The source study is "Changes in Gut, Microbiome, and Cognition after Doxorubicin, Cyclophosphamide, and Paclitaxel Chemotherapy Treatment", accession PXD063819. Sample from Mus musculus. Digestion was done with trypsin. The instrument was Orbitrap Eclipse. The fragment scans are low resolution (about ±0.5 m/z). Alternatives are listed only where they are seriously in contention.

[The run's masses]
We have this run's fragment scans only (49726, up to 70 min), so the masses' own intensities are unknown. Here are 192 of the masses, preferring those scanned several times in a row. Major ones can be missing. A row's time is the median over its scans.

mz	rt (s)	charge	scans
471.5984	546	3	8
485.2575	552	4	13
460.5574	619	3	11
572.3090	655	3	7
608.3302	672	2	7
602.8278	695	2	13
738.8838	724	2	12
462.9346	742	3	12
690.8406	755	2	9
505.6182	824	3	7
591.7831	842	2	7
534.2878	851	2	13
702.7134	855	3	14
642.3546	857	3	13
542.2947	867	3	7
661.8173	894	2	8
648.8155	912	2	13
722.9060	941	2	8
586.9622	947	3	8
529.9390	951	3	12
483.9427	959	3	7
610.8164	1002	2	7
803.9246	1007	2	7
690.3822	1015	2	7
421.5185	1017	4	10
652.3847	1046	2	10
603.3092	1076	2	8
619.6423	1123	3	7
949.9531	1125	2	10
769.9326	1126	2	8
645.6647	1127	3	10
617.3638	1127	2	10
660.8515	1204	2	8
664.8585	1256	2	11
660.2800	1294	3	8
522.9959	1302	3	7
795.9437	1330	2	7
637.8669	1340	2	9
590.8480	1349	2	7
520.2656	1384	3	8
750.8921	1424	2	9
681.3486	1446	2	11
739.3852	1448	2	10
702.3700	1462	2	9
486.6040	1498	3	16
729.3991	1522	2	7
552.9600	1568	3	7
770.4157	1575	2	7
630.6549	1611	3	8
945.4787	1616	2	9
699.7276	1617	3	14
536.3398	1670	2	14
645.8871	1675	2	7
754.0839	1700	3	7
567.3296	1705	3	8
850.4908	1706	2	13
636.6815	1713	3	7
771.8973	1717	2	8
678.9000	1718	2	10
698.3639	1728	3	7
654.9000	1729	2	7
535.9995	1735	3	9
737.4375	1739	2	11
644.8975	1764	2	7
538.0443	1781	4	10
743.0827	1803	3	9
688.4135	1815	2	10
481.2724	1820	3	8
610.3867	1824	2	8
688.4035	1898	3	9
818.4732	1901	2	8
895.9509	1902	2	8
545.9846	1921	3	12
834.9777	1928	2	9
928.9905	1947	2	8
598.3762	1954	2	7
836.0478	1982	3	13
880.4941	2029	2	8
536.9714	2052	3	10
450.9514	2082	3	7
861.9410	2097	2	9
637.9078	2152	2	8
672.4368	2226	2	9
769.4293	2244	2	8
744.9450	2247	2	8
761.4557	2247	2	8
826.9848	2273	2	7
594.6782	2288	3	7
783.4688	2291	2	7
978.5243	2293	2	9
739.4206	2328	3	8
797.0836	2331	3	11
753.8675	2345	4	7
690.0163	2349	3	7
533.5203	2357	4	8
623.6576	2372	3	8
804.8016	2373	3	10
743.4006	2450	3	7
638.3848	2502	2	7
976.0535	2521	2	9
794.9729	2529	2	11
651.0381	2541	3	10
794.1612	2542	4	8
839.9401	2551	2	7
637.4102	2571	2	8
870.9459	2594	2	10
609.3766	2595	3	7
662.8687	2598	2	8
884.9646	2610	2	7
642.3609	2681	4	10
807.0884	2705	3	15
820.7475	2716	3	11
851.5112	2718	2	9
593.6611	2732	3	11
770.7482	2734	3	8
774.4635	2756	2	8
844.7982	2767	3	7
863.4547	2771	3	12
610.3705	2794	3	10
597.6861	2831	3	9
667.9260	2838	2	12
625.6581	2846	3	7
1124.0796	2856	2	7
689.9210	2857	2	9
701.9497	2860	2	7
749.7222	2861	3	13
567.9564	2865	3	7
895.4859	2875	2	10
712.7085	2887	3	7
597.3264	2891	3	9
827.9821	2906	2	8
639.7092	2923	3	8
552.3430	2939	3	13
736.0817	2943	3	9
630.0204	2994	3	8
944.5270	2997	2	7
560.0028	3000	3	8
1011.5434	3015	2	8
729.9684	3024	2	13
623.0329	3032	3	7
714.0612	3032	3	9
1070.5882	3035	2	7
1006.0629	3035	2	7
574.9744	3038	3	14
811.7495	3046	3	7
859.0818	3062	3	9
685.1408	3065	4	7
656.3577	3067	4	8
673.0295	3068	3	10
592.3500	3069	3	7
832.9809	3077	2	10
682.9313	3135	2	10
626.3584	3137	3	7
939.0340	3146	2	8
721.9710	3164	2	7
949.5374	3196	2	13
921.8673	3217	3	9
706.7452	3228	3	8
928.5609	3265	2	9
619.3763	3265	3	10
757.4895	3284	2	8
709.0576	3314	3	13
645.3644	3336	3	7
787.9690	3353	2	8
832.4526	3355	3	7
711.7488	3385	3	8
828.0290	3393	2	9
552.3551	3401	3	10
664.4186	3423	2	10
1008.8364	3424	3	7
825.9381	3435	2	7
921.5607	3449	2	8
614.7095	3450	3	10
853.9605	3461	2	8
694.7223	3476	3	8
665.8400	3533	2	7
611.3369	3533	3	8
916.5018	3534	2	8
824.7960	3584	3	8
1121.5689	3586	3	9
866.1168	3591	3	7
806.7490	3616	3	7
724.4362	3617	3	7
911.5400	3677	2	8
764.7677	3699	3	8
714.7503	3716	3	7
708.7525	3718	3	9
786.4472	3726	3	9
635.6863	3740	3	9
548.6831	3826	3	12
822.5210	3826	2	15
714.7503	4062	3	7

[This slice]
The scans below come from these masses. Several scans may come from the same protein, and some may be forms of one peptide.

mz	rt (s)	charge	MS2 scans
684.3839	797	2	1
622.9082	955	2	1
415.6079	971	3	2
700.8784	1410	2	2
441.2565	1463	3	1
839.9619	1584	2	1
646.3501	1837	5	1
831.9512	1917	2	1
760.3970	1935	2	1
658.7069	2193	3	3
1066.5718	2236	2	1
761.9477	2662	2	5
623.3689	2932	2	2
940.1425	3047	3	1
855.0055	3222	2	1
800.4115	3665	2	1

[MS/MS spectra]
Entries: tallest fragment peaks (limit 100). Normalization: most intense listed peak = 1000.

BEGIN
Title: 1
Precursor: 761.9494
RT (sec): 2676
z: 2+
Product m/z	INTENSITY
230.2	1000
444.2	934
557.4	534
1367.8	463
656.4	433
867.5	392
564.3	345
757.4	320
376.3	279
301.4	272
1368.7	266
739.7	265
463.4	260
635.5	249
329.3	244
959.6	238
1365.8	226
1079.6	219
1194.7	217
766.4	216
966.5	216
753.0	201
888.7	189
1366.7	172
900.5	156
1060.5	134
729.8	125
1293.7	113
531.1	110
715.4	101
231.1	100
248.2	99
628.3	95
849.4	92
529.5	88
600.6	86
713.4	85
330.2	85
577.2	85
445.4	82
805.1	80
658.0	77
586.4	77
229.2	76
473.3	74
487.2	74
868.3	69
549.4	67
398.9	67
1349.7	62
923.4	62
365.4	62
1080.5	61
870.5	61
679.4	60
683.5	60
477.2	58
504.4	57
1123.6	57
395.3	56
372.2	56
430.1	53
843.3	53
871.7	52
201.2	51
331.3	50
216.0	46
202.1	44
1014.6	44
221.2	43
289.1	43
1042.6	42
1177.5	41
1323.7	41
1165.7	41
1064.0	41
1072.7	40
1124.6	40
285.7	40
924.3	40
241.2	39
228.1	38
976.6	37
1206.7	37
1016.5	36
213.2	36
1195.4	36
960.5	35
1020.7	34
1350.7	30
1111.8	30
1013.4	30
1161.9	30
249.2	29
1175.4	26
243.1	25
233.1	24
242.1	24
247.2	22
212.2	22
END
Peptide call: [TMT6plex]-VDLVTMATSK[TMT6plex]
Match probability: 99%
Protein: Glutamine-dependent NAD(+) synthetase (Nadsyn1, Q711T7)
What each peak is: 376.3 y1+ +K[TMT6plex] | 463.4 y2+ +S | 564.3 y3+ +T | 635.5 y4+ +A | 766.4 y5+ +M | 867.5 y6+ +T | 966.5 y7+ +V | 1079.6 y8+ +L | 1194.7 y9+ +D | 329.3 b1+ +[TMT6plex]-V | 444.2 b2+ +D | 557.4 b3+ +L | 656.4 b4+ +V | 757.4 b5+ +T | 888.7 b6+ +M | 959.6 b7+ +A | 1060.5 b8+ +T | 849.4 y6-H2O+ | 870.5 b6-H2O+ | 1042.6 b8-H2O+ | 301.4 a1+ | 529.5 a3+ | 628.3 a4+ | 753.0 prec-H2O++ | 445.4 b2+ iso1 | 960.5 b7+ iso1 | 1080.5 y8+ iso1

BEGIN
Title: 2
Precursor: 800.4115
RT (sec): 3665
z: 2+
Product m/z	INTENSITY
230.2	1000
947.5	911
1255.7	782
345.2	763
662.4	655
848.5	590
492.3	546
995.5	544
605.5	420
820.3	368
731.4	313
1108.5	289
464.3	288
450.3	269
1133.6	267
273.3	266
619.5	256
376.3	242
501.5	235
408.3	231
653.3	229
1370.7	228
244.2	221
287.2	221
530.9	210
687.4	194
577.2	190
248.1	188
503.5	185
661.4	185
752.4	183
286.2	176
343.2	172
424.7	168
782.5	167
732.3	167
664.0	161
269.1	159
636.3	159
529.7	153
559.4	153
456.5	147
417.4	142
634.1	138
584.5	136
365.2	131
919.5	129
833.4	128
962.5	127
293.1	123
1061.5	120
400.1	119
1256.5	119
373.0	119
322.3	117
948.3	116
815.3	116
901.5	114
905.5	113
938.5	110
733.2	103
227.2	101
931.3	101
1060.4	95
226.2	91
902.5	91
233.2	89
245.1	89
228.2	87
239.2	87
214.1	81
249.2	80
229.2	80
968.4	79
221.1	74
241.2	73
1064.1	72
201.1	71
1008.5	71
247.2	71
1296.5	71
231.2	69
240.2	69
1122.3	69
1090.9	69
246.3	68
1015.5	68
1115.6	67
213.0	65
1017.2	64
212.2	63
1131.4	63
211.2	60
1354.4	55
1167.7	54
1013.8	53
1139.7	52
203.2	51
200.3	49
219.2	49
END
Peptide call: [TMT6plex]-DFIGWVWYER
Match probability: 99%
Protein: Beta-glucuronidase (Gusb, P12265)
What each peak is: 653.3 y4+ | 752.4 y5+ +V | 938.5 y6+ +W | 995.5 y7+ +G | 1108.5 y8+ +I | 1255.7 y9+ +F | 345.2 b1+ +[TMT6plex]-D | 492.3 b2+ +F | 605.5 b3+ +I | 662.4 b4+ +G | 848.5 b5+ +W | 947.5 b6+ +V | 1133.6 b7+ +W | 1296.5 b8+ +Y | 286.2 y2-H2O+ | 287.2 y2-NH3+ | 636.3 y4-NH3+ | 1115.6 b7-H2O+ | 464.3 a2+ | 919.5 a6+ | 948.3 b6+ iso1

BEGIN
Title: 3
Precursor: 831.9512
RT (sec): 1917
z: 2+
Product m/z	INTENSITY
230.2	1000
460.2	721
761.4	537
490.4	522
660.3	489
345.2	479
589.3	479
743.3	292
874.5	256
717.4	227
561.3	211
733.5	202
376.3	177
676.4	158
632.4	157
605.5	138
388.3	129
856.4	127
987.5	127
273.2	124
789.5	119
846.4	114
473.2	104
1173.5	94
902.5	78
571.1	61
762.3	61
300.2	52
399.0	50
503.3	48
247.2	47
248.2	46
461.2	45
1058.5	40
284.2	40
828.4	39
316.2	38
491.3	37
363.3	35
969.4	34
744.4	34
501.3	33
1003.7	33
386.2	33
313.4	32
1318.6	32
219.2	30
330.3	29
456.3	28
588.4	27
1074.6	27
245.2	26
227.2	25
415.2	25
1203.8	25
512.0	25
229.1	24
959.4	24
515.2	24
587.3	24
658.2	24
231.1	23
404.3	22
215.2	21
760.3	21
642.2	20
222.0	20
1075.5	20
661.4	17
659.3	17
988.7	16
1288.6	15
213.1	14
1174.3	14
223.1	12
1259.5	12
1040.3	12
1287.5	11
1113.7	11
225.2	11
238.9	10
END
Peptide call: [TMT6plex]-DGEDDSNLVIK[TMT6plex]
Match probability: 85%
Protein: PSME3-interacting protein (Psme3ip1, Q91WE2)
What each peak is: 376.3 y1+ +K[TMT6plex] | 588.4 y3+ +VI | 902.5 y6+ +SNL | 1318.6 y10+ | 660.3 y10++ | 345.2 b1+ +[TMT6plex]-D | 761.4 b5+ | 1287.5 b10+ | 743.3 b5-H2O+ | 1058.5 b8-NH3+ | 503.3 a3+ | 744.4 b5-H2O+ iso1 | 762.3 b5+ iso1

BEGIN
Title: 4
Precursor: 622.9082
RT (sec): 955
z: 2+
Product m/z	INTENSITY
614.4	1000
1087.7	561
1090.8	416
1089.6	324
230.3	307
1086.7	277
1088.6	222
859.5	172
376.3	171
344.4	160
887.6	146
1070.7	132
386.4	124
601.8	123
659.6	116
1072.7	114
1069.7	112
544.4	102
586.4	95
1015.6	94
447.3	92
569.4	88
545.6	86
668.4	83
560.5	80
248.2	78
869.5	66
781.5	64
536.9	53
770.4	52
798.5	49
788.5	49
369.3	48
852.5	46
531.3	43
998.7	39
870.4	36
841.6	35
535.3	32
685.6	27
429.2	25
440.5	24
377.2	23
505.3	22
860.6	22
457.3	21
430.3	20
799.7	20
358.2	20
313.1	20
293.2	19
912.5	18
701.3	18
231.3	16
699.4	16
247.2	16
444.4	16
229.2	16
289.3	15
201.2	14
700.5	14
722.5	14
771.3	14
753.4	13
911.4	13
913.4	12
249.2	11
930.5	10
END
Peptide call: [TMT6plex]-RAEVLAK[TMT6plex]
Match probability: 99%
Protein: Delta-1-pyrroline-5-carboxylate dehydrogenase, mitochondrial (Aldh4a1, Q8CHT0) (or a close relative)
What each peak is: 376.3 y1+ +K[TMT6plex] | 447.3 y2+ +A | 560.5 y3+ +L | 659.6 y4+ +V | 788.5 y5+ +E | 859.5 y6+ +A | 386.4 b1+ +[TMT6plex]-R | 457.3 b2+ +A | 586.4 b3+ +E | 685.6 b4+ +V | 798.5 b5+ +L | 869.5 b6+ +A | 440.5 b2-NH3+ | 569.4 b3-NH3+ | 668.4 b4-NH3+ | 781.5 b5-NH3+ | 852.5 b6-NH3+ | 377.2 y1+ iso1 | 860.6 y6+ iso1 | 870.4 b6+ iso1

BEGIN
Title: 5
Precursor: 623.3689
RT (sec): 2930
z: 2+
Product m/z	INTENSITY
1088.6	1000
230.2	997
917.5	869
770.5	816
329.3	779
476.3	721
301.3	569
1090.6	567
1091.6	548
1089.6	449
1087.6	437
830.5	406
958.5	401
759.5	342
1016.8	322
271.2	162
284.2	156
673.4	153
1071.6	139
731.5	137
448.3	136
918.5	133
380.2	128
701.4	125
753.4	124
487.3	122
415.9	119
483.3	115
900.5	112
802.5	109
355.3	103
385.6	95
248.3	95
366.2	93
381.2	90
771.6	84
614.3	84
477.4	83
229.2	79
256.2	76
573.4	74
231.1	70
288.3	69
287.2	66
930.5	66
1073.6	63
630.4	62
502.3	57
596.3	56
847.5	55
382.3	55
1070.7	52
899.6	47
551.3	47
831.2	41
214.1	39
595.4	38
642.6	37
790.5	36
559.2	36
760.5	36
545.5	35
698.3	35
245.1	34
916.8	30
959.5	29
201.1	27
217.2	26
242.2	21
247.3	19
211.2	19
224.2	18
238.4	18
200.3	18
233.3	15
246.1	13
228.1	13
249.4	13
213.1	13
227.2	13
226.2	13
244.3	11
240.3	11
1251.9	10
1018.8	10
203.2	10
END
Peptide call: [TMT6plex]-VFPWAQIR
Match probability: 99%
Protein: Leucyl-cystinyl aminopeptidase (Lnpep, Q8C129)
What each peak is: 288.3 y2+ +IR | 487.3 y4+ +AQ | 673.4 y5+ +W | 770.5 y6+ +P | 917.5 y7+ +F | 329.3 b1+ +[TMT6plex]-V | 476.3 b2+ +F | 573.4 b3+ +P | 759.5 b4+ +W | 830.5 b5+ +A | 958.5 b6+ +Q | 1071.6 b7+ +I | 271.2 y2-NH3+ | 753.4 y6-NH3+ | 899.6 y7-H2O+ | 900.5 y7-NH3+ | 301.3 a1+ | 448.3 a2+ | 545.5 a3+ | 731.5 a4+ | 802.5 a5+ | 930.5 a6+ | 614.3 prec-H2O++ | 477.4 b2+ iso1 | 760.5 b4+ iso1 | 771.6 y6+ iso1 | 918.5 y7+ iso1 | 959.5 b6+ iso1

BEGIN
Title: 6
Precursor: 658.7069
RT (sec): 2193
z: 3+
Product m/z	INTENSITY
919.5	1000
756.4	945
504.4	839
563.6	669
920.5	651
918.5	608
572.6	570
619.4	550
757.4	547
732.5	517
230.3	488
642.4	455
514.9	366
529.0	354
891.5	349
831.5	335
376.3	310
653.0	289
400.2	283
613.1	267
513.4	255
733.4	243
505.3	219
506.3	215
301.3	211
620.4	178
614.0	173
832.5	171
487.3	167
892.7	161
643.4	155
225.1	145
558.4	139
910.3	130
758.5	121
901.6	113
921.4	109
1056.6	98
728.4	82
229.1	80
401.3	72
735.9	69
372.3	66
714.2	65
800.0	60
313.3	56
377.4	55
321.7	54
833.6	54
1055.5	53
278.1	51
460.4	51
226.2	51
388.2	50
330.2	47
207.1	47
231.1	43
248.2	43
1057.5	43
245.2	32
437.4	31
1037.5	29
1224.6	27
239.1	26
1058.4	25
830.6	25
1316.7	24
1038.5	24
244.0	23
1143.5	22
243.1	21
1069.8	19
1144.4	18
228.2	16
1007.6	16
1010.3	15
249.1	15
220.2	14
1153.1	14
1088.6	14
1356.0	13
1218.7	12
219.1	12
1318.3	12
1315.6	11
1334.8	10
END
Peptide call: [TMT6plex]-AVLENYHSVLDQK[TMT6plex]
Match probability: 99%
Protein: Beta-glucuronidase (Gusb, P12265)
What each peak is: 376.3 y1+ +K[TMT6plex] | 504.4 y2+ +Q | 619.4 y3+ +D | 732.5 y4+ +L | 831.5 y5+ +V | 918.5 y6+ +S | 1055.5 y7+ +H | 1218.7 y8+ +Y | 301.3 b1+ +[TMT6plex]-A | 400.2 b2+ +V | 513.4 b3+ +L | 642.4 b4+ +E | 756.4 b5+ +N | 919.5 b6+ +Y | 1056.6 b7+ +H | 529.0 b7++ | 1143.5 b8+ +S | 572.6 b8++ | 735.9 b11++ +VLD | 800.0 b12++ +Q | 487.3 y2-NH3+ | 1224.6 b9-H2O+ | 613.1 b9-H2O++ | 372.3 a2+ | 728.4 a5+ | 653.0 prec-H2O+++ | 377.4 y1+ iso1 | 401.3 b2+ iso1 | 505.3 y2+ iso1 | 620.4 y3+ iso1 | 643.4 b4+ iso1 | 733.4 y4+ iso1 | 757.4 b5+ iso1 | 832.5 y5+ iso1 | 920.5 b6+ iso1 | 1057.5 b7+ iso1 | 1144.4 b8+ iso1

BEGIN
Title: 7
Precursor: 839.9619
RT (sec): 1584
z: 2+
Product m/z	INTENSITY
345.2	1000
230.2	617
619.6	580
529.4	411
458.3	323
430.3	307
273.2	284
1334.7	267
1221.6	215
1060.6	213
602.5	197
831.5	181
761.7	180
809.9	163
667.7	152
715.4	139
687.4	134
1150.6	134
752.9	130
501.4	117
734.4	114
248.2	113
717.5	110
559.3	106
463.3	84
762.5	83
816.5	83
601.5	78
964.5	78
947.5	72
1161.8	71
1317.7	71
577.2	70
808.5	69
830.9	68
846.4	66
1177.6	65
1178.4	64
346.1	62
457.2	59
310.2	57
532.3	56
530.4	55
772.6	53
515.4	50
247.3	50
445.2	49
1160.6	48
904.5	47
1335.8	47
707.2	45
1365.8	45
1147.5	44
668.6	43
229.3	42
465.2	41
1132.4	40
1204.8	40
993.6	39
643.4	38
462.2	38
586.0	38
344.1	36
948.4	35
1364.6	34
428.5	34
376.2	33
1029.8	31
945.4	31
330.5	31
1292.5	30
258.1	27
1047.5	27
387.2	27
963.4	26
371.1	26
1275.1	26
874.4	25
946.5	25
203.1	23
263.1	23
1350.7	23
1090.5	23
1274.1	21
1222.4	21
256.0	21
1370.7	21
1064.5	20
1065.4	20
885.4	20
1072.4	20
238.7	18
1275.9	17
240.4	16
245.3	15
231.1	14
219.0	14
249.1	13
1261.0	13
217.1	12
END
Peptide call: [TMT6plex]-DIAWTEDSK[TMT6plex]R
Match probability: 99%
Protein: WD repeat-containing protein 1 (Wdr1, O88342)
What each peak is: 619.6 y3+ +SK[TMT6plex]R | 734.4 y4+ +D | 1150.6 y7+ +WTE | 1221.6 y8+ +A | 1334.7 y9+ +I | 345.2 b1+ +[TMT6plex]-D | 458.3 b2+ +I | 529.4 b3+ +A | 715.4 b4+ +W | 816.5 b5+ +T | 945.4 b6+ +E | 1060.6 b7+ +D | 1147.5 b8+ +S | 752.9 b9++ +K[TMT6plex] | 515.4 y2-NH3+ | 601.5 y3-H2O+ | 717.5 y4-NH3+ | 1317.7 y9-NH3+ | 430.3 a2+ | 501.4 a3+ | 687.4 a4+ | 602.5 y8-H2O++ or y3-NH3+ | 530.4 b3+ iso1 | 1222.4 y8+ iso1 | 1335.8 y9+ iso1

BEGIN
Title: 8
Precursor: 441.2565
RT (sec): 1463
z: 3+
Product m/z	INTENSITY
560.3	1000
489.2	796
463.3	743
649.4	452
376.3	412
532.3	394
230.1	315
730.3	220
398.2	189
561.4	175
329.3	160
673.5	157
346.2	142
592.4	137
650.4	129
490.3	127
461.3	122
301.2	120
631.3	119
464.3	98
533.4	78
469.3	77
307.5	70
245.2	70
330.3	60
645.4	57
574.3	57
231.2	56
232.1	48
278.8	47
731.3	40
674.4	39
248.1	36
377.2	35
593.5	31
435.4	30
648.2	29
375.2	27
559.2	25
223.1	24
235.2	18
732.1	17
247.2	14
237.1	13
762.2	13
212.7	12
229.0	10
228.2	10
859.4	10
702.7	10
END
Peptide call: [TMT6plex]-VC[Carbamidomethyl]ALGESK[TMT6plex]
Match probability: 99%
Protein: WD repeat-containing protein 1 (Wdr1, O88342)
What each peak is: 376.3 y1+ +K[TMT6plex] | 463.3 y2+ +S | 592.4 y3+ +E | 649.4 y4+ +G | 329.3 b1+ +[TMT6plex]-V | 489.2 b2+ +C[Carbamidomethyl] | 560.3 b3+ +A | 673.5 b4+ +L | 730.3 b5+ +G | 574.3 y3-H2O+ | 301.2 a1+ | 461.3 a2+ | 532.3 a3+ | 377.2 y1+ iso1 | 464.3 y2+ iso1 | 490.3 b2+ iso1 | 561.4 b3+ iso1 | 593.5 y3+ iso1 | 650.4 y4+ iso1 | 674.4 b4+ iso1 | 731.3 b5+ iso1

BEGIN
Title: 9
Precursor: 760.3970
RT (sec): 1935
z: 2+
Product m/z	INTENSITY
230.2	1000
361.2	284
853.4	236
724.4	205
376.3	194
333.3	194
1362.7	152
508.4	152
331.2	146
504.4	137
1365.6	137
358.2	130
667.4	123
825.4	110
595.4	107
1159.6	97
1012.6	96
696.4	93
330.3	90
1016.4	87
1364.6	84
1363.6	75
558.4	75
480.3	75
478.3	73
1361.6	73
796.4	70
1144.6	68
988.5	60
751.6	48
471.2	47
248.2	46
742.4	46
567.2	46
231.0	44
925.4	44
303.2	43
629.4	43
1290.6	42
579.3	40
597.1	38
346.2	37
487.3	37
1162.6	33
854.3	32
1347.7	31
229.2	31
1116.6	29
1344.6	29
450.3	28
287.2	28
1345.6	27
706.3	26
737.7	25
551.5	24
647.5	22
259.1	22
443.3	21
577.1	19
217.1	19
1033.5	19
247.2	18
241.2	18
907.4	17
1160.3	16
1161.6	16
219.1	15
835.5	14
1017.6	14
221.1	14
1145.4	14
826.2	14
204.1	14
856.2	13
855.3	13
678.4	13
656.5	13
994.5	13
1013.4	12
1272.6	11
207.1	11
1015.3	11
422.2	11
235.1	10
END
Peptide call: [TMT6plex]-MFSEEYQK[TMT6plex]
Match probability: 99%
Protein: Beta-glucuronidase (Gusb, P12265)
What each peak is: 376.3 y1+ +K[TMT6plex] | 504.4 y2+ +Q | 667.4 y3+ +Y | 796.4 y4+ +E | 925.4 y5+ +E | 1012.6 y6+ +S | 1159.6 y7+ +F | 361.2 b1+ +[TMT6plex]-M | 508.4 b2+ +F | 595.4 b3+ +S | 724.4 b4+ +E | 853.4 b5+ +E | 1016.4 b6+ +Y | 1144.6 b7+ +Q | 358.2 y1-H2O+ | 487.3 y2-NH3+ | 706.3 b4-H2O+ | 333.3 a1+ | 480.3 a2+ | 567.2 a3+ | 696.4 a4+ | 825.4 a5+ | 988.5 a6+ | 1116.6 a7+ | 751.6 prec-H2O++ | 854.3 b5+ iso1 | 1017.6 b6+ iso1

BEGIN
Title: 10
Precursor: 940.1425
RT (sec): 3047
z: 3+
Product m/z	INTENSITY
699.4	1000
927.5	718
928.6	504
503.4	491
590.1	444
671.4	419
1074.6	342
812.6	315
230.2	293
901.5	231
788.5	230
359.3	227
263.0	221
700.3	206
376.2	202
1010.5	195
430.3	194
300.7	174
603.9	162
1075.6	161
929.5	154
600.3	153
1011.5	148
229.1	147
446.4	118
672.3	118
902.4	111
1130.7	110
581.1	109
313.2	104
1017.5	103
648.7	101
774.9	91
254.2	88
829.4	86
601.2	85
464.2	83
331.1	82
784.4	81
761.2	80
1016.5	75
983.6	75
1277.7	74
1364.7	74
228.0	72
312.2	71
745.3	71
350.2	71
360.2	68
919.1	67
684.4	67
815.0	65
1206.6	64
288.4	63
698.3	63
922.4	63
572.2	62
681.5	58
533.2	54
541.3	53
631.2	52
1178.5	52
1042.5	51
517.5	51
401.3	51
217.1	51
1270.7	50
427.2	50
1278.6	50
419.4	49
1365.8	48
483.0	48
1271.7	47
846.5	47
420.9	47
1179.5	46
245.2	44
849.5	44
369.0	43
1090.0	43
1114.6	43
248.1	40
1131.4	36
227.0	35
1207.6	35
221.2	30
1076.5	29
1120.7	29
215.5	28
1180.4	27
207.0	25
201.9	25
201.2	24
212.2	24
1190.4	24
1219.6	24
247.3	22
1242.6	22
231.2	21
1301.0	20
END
Peptide call: [TMT6plex]-ESGPVLDM[Oxidation]PVPSSFNDITQEAALR
Match probability: 99%
Protein: Beta-glucuronidase (Gusb, P12265)
What each peak is: 430.3 y4+ | 788.5 y7+ +TQE | 901.5 y8+ +I | 1016.5 y9+ +D | 1277.7 y11+ +FN | 1364.7 y12+ +S | 774.9 y14++ +PS | 446.4 b2+ +[TMT6plex]-ES | 503.4 b3+ +G | 600.3 b4+ +P | 300.7 b4++ | 699.4 b5+ +V | 812.6 b6+ +L | 927.5 b7+ +D | 1074.6 b8+ +M[Oxidation] | 1270.7 b10+ +PV | 671.4 a5+ | 359.3 y3+ or b1+ | 1130.7 y10+ or b19++ | 700.3 b5+ iso1 | 902.4 y8+ iso1 | 928.6 b7+ iso1 | 1075.6 b8+ iso1 | 1271.7 b10+ iso1 | 1278.6 y11+ iso1 | 1365.8 y12+ iso1

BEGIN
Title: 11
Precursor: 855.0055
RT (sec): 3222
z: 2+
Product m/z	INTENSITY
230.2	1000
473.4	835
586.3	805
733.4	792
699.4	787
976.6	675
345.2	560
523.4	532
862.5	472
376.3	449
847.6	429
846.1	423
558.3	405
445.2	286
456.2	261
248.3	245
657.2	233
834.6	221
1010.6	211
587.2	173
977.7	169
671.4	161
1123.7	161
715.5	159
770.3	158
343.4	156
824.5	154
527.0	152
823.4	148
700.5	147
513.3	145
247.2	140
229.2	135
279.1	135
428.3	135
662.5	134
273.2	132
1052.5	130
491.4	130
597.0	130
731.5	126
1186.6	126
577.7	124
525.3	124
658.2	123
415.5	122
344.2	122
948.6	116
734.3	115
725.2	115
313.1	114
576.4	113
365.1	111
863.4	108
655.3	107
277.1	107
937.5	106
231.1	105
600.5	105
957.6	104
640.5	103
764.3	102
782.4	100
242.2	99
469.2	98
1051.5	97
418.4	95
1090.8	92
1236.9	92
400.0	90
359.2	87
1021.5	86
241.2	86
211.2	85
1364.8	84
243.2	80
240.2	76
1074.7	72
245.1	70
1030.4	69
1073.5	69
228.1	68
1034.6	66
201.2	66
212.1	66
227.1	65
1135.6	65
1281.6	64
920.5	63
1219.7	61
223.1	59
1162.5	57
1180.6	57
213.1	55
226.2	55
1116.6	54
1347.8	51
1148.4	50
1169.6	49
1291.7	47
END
Peptide call: [TMT6plex]-DQLLYNPLFK[TMT6plex]
Match probability: 99%
Protein: Polypeptide N-acetylgalactosaminyltransferase 3 (Galnt3, P70419)
What each peak is: 376.3 y1+ +K[TMT6plex] | 523.4 y2+ +F | 733.4 y4+ +PL | 847.6 y5+ +N | 1010.6 y6+ +Y | 1123.7 y7+ +L | 1236.9 y8+ +L | 1364.8 y9+ +Q | 345.2 b1+ +[TMT6plex]-D | 473.4 b2+ +Q | 586.3 b3+ +L | 699.4 b4+ +L | 862.5 b5+ +Y | 976.6 b6+ +N | 1073.5 b7+ +P | 1186.6 b8+ +L | 715.5 y4-H2O+ | 1219.7 y8-NH3+ | 1347.8 y9-NH3+ | 456.2 b2-NH3+ | 1169.6 b8-NH3+ | 445.2 a2+ | 558.3 a3+ | 671.4 a4+ | 948.6 a6+ | 846.1 prec-H2O++ | 587.2 b3+ iso1 | 700.5 b4+ iso1 | 734.3 y4+ iso1 | 863.4 b5+ iso1 | 977.7 b6+ iso1

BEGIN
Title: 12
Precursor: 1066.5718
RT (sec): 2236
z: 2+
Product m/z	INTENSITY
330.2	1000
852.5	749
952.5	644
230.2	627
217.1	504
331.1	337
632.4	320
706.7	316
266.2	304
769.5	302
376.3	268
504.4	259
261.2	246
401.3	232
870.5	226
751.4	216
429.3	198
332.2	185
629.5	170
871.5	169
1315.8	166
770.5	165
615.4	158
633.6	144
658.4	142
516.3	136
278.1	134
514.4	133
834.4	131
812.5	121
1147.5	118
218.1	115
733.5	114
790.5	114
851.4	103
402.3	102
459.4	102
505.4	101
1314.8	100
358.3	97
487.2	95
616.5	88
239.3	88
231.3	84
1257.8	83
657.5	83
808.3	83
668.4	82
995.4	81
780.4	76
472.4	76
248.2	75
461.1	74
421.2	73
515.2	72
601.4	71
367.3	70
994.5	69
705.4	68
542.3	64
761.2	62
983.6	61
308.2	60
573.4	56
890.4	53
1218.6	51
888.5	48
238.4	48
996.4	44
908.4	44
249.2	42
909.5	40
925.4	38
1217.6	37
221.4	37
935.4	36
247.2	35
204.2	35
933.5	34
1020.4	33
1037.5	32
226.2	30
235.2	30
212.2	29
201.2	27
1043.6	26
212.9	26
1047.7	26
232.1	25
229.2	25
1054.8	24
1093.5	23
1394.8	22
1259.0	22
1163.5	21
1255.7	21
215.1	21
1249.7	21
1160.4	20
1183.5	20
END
Peptide call: [TMT6plex]-LEC[Carbamidomethyl]WIDPLSMGPQK[TMT6plex]
Match probability: 45%
Protein: Regulatory-associated protein of mTOR (Rptor, Q8K4Q0), if the peptide is right
What each peak is: 376.3 y1+ +K[TMT6plex] | 504.4 y2+ +Q | 658.4 y4+ +GP | 1314.8 y10+ | 472.4 b2+ +[TMT6plex]-LE | 632.4 b3+ +C[Carbamidomethyl] | 358.3 y1-H2O+ | 1183.5 y9-H2O+ | 790.5 a4+ | 505.4 y2+ iso1 | 633.6 b3+ iso1

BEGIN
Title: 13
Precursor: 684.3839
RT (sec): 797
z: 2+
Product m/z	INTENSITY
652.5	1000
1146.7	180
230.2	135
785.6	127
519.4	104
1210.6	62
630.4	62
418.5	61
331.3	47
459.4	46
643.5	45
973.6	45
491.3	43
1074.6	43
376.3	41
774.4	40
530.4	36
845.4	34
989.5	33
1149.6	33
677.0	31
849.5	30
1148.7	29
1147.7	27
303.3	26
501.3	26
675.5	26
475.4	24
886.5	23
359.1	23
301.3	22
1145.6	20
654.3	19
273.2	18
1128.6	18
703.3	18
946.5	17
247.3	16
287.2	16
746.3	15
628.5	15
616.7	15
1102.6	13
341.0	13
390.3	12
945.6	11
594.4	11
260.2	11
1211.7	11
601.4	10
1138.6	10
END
Peptide call: [TMT6plex]-TSTPSAAM[Oxidation]K[TMT6plex]
Match probability: 99%
Protein: StAR-related lipid transfer protein 5 (Stard5, Q9EPQ7)
What each peak is: 376.3 y1+ +K[TMT6plex] | 594.4 y3+ +AM[Oxidation] | 849.5 y6+ +PSA | 331.3 b1+ +[TMT6plex]-T | 418.5 b2+ +S | 519.4 b3+ +T | 774.4 b6+ +PSA | 845.4 b7+ +A | 501.3 b3-H2O+ | 303.3 a1+ | 390.3 a2+ | 491.3 a3+

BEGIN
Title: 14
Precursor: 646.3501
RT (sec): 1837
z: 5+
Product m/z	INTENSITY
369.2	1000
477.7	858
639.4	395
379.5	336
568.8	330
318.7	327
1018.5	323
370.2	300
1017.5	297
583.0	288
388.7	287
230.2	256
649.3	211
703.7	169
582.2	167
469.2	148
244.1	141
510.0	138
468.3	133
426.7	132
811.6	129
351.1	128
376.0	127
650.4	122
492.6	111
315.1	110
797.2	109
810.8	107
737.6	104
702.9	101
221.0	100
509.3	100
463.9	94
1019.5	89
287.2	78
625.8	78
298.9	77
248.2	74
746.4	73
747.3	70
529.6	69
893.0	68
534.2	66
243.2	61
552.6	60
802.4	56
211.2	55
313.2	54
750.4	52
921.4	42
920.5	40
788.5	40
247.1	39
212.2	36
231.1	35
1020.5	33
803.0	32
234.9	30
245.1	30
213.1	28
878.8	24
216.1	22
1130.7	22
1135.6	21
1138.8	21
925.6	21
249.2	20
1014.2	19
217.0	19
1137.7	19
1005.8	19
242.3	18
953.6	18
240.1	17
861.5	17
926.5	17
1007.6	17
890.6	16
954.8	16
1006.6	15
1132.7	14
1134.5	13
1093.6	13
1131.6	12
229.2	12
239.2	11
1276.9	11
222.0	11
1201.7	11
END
Peptide call: [TMT6plex]-THQK[TMT6plex]PIIQSEYGADAIPGIHEDPPR
Match probability: 99%
Protein: Beta-glucuronidase (Gusb, P12265)
What each peak is: 369.2 y3+ +PPR | 750.4 y6+ +HED | 376.0 y6++ | 920.5 y8+ +GI | 1017.5 y9+ +P | 509.3 y9++ | 1130.7 y10+ +I | 468.3 b2+ +[TMT6plex]-TH | 234.9 b2++ | 298.9 b3++ +Q | 477.7 b4++ +K[TMT6plex] | 582.2 b6++ +PI | 639.4 b7++ +I | 702.9 b8++ +Q | 746.4 b9++ +S | 810.8 b10++ +E | 1018.5 b24+++ | 351.1 y3-H2O+ | 925.6 a4+ | 370.2 y3+ iso1 | 1131.6 y10+ iso1

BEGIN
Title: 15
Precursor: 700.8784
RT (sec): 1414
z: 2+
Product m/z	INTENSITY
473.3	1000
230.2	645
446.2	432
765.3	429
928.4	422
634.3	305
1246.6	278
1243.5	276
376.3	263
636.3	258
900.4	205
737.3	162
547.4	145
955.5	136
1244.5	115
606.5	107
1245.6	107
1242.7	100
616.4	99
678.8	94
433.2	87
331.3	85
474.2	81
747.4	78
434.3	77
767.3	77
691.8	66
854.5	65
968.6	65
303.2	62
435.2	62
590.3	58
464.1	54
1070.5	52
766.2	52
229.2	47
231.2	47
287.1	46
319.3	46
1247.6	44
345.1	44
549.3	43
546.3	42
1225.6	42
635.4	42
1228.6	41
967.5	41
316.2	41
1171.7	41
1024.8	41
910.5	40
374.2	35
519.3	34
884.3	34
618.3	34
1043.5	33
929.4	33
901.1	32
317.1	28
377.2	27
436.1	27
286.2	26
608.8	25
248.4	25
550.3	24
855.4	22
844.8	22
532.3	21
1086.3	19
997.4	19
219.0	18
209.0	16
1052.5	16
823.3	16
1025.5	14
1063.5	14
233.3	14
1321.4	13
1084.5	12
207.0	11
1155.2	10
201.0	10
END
Peptide call: [TMT6plex]-TDTSMYPK[TMT6plex]
Match probability: 99%
Protein: Beta-glucuronidase (Gusb, P12265)
What each peak is: 376.3 y1+ +K[TMT6plex] | 473.3 y2+ +P | 636.3 y3+ +Y | 854.5 y5+ +SM | 955.5 y6+ +T | 1070.5 y7+ +D | 331.3 b1+ +[TMT6plex]-T | 446.2 b2+ +D | 547.4 b3+ +T | 634.3 b4+ +S | 765.3 b5+ +M | 928.4 b6+ +Y | 1025.5 b7+ +P | 618.3 y3-H2O+ | 1052.5 y7-H2O+ | 616.4 b4-H2O+ | 747.4 b5-H2O+ | 910.5 b6-H2O+ | 303.2 a1+ | 519.3 a3+ | 737.3 a5+ | 900.4 a6+ | 377.2 y1+ iso1 | 474.2 y2+ iso1 | 635.4 b4+ iso1 | 766.2 b5+ iso1 | 855.4 y5+ iso1 | 929.4 b6+ iso1

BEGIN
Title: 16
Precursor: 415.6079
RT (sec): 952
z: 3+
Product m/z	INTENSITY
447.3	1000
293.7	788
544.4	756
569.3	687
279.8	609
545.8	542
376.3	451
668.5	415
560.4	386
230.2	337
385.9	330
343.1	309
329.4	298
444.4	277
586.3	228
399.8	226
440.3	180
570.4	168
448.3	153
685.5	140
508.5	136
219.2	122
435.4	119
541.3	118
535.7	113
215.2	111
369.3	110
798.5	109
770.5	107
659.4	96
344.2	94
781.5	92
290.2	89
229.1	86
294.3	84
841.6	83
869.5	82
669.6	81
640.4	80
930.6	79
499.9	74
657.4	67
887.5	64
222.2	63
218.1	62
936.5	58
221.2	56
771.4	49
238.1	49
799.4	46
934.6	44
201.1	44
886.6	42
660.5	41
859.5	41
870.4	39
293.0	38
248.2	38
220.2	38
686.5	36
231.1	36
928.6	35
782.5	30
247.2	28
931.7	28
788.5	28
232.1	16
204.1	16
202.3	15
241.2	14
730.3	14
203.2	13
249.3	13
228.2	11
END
Same neutral mass as scan 4, in a different charge state and at about the same time. The peaks in common include scan 4's b5+, b6+, y1+, y2+, y3+, y4+, y5+ and y6+.
Peptide call: [TMT6plex]-RAEVLAK[TMT6plex]
Match probability: 99%
Protein: Delta-1-pyrroline-5-carboxylate dehydrogenase, mitochondrial (Aldh4a1, Q8CHT0) (or a close relative)
What each peak is: 376.3 y1+ +K[TMT6plex] | 447.3 y2+ +A | 560.4 y3+ +L | 659.4 y4+ +V | 788.5 y5+ +E | 859.5 y6+ +A | 229.1 b2++ +[TMT6plex]-RA | 586.3 b3+ +E | 293.7 b3++ | 685.5 b4+ +V | 343.1 b4++ | 798.5 b5+ +L | 399.8 b5++ | 869.5 b6+ +A | 435.4 b6++ | 440.3 b2-NH3+ | 569.3 b3-NH3+ | 781.5 b5-NH3+ | 770.5 y5-H2O+ or a5+ | 841.6 y6-H2O+ or a6+ | 448.3 y2+ iso1 | 570.4 b3-NH3+ iso1 | 660.5 y4+ iso1 | 686.5 b4+ iso1 | 782.5 b5-NH3+ iso1 | 799.4 b5+ iso1 | 870.4 b6+ iso1

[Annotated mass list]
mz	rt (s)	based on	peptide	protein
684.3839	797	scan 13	[TMT6plex]-TSTPSAAM[Oxidation]K[TMT6plex]	Stard5
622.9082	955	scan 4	[TMT6plex]-RAEVLAK[TMT6plex]	Aldh4a1 (or a close relative)
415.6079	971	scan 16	[TMT6plex]-RAEVLAK[TMT6plex]	Aldh4a1 (or a close relative)
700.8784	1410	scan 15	[TMT6plex]-TDTSMYPK[TMT6plex]	Gusb
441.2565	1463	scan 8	[TMT6plex]-VC[Carbamidomethyl]ALGESK[TMT6plex]	Wdr1
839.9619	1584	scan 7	[TMT6plex]-DIAWTEDSK[TMT6plex]R	Wdr1
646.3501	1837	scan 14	[TMT6plex]-THQK[TMT6plex]PIIQSEYGADAIPGIHEDPPR	Gusb
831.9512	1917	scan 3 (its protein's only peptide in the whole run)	[TMT6plex]-DGEDDSNLVIK[TMT6plex]	Psme3ip1 (rests on one peptide)
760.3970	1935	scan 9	[TMT6plex]-MFSEEYQK[TMT6plex]	Gusb
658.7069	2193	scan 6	[TMT6plex]-AVLENYHSVLDQK[TMT6plex]	Gusb
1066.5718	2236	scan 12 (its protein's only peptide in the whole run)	[TMT6plex]-LEC[Carbamidomethyl]WIDPLSMGPQK[TMT6plex] (only a guess)	Rptor, if the peptide is right (rests on one peptide)
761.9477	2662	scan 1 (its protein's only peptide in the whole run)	[TMT6plex]-VDLVTMATSK[TMT6plex]	Nadsyn1 (rests on one peptide)
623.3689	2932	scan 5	[TMT6plex]-VFPWAQIR	Lnpep
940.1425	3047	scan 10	[TMT6plex]-ESGPVLDM[Oxidation]PVPSSFNDITQEAALR	Gusb
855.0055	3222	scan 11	[TMT6plex]-DQLLYNPLFK[TMT6plex]	Galnt3
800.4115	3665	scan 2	[TMT6plex]-DFIGWVWYER	Gusb

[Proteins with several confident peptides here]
- Scans 2, 6, 9, 10, 14 and 15: 6 peptides of Beta-glucuronidase (Gusb, P12265). These scans cover residues 70-103, 189-196 and 527-572 of its 648 residues.
- Scans 7 and 8: 2 peptides of WD repeat-containing protein 1 (Wdr1, O88342). These scans cover residues 107-116 and 224-231 of its 606 residues.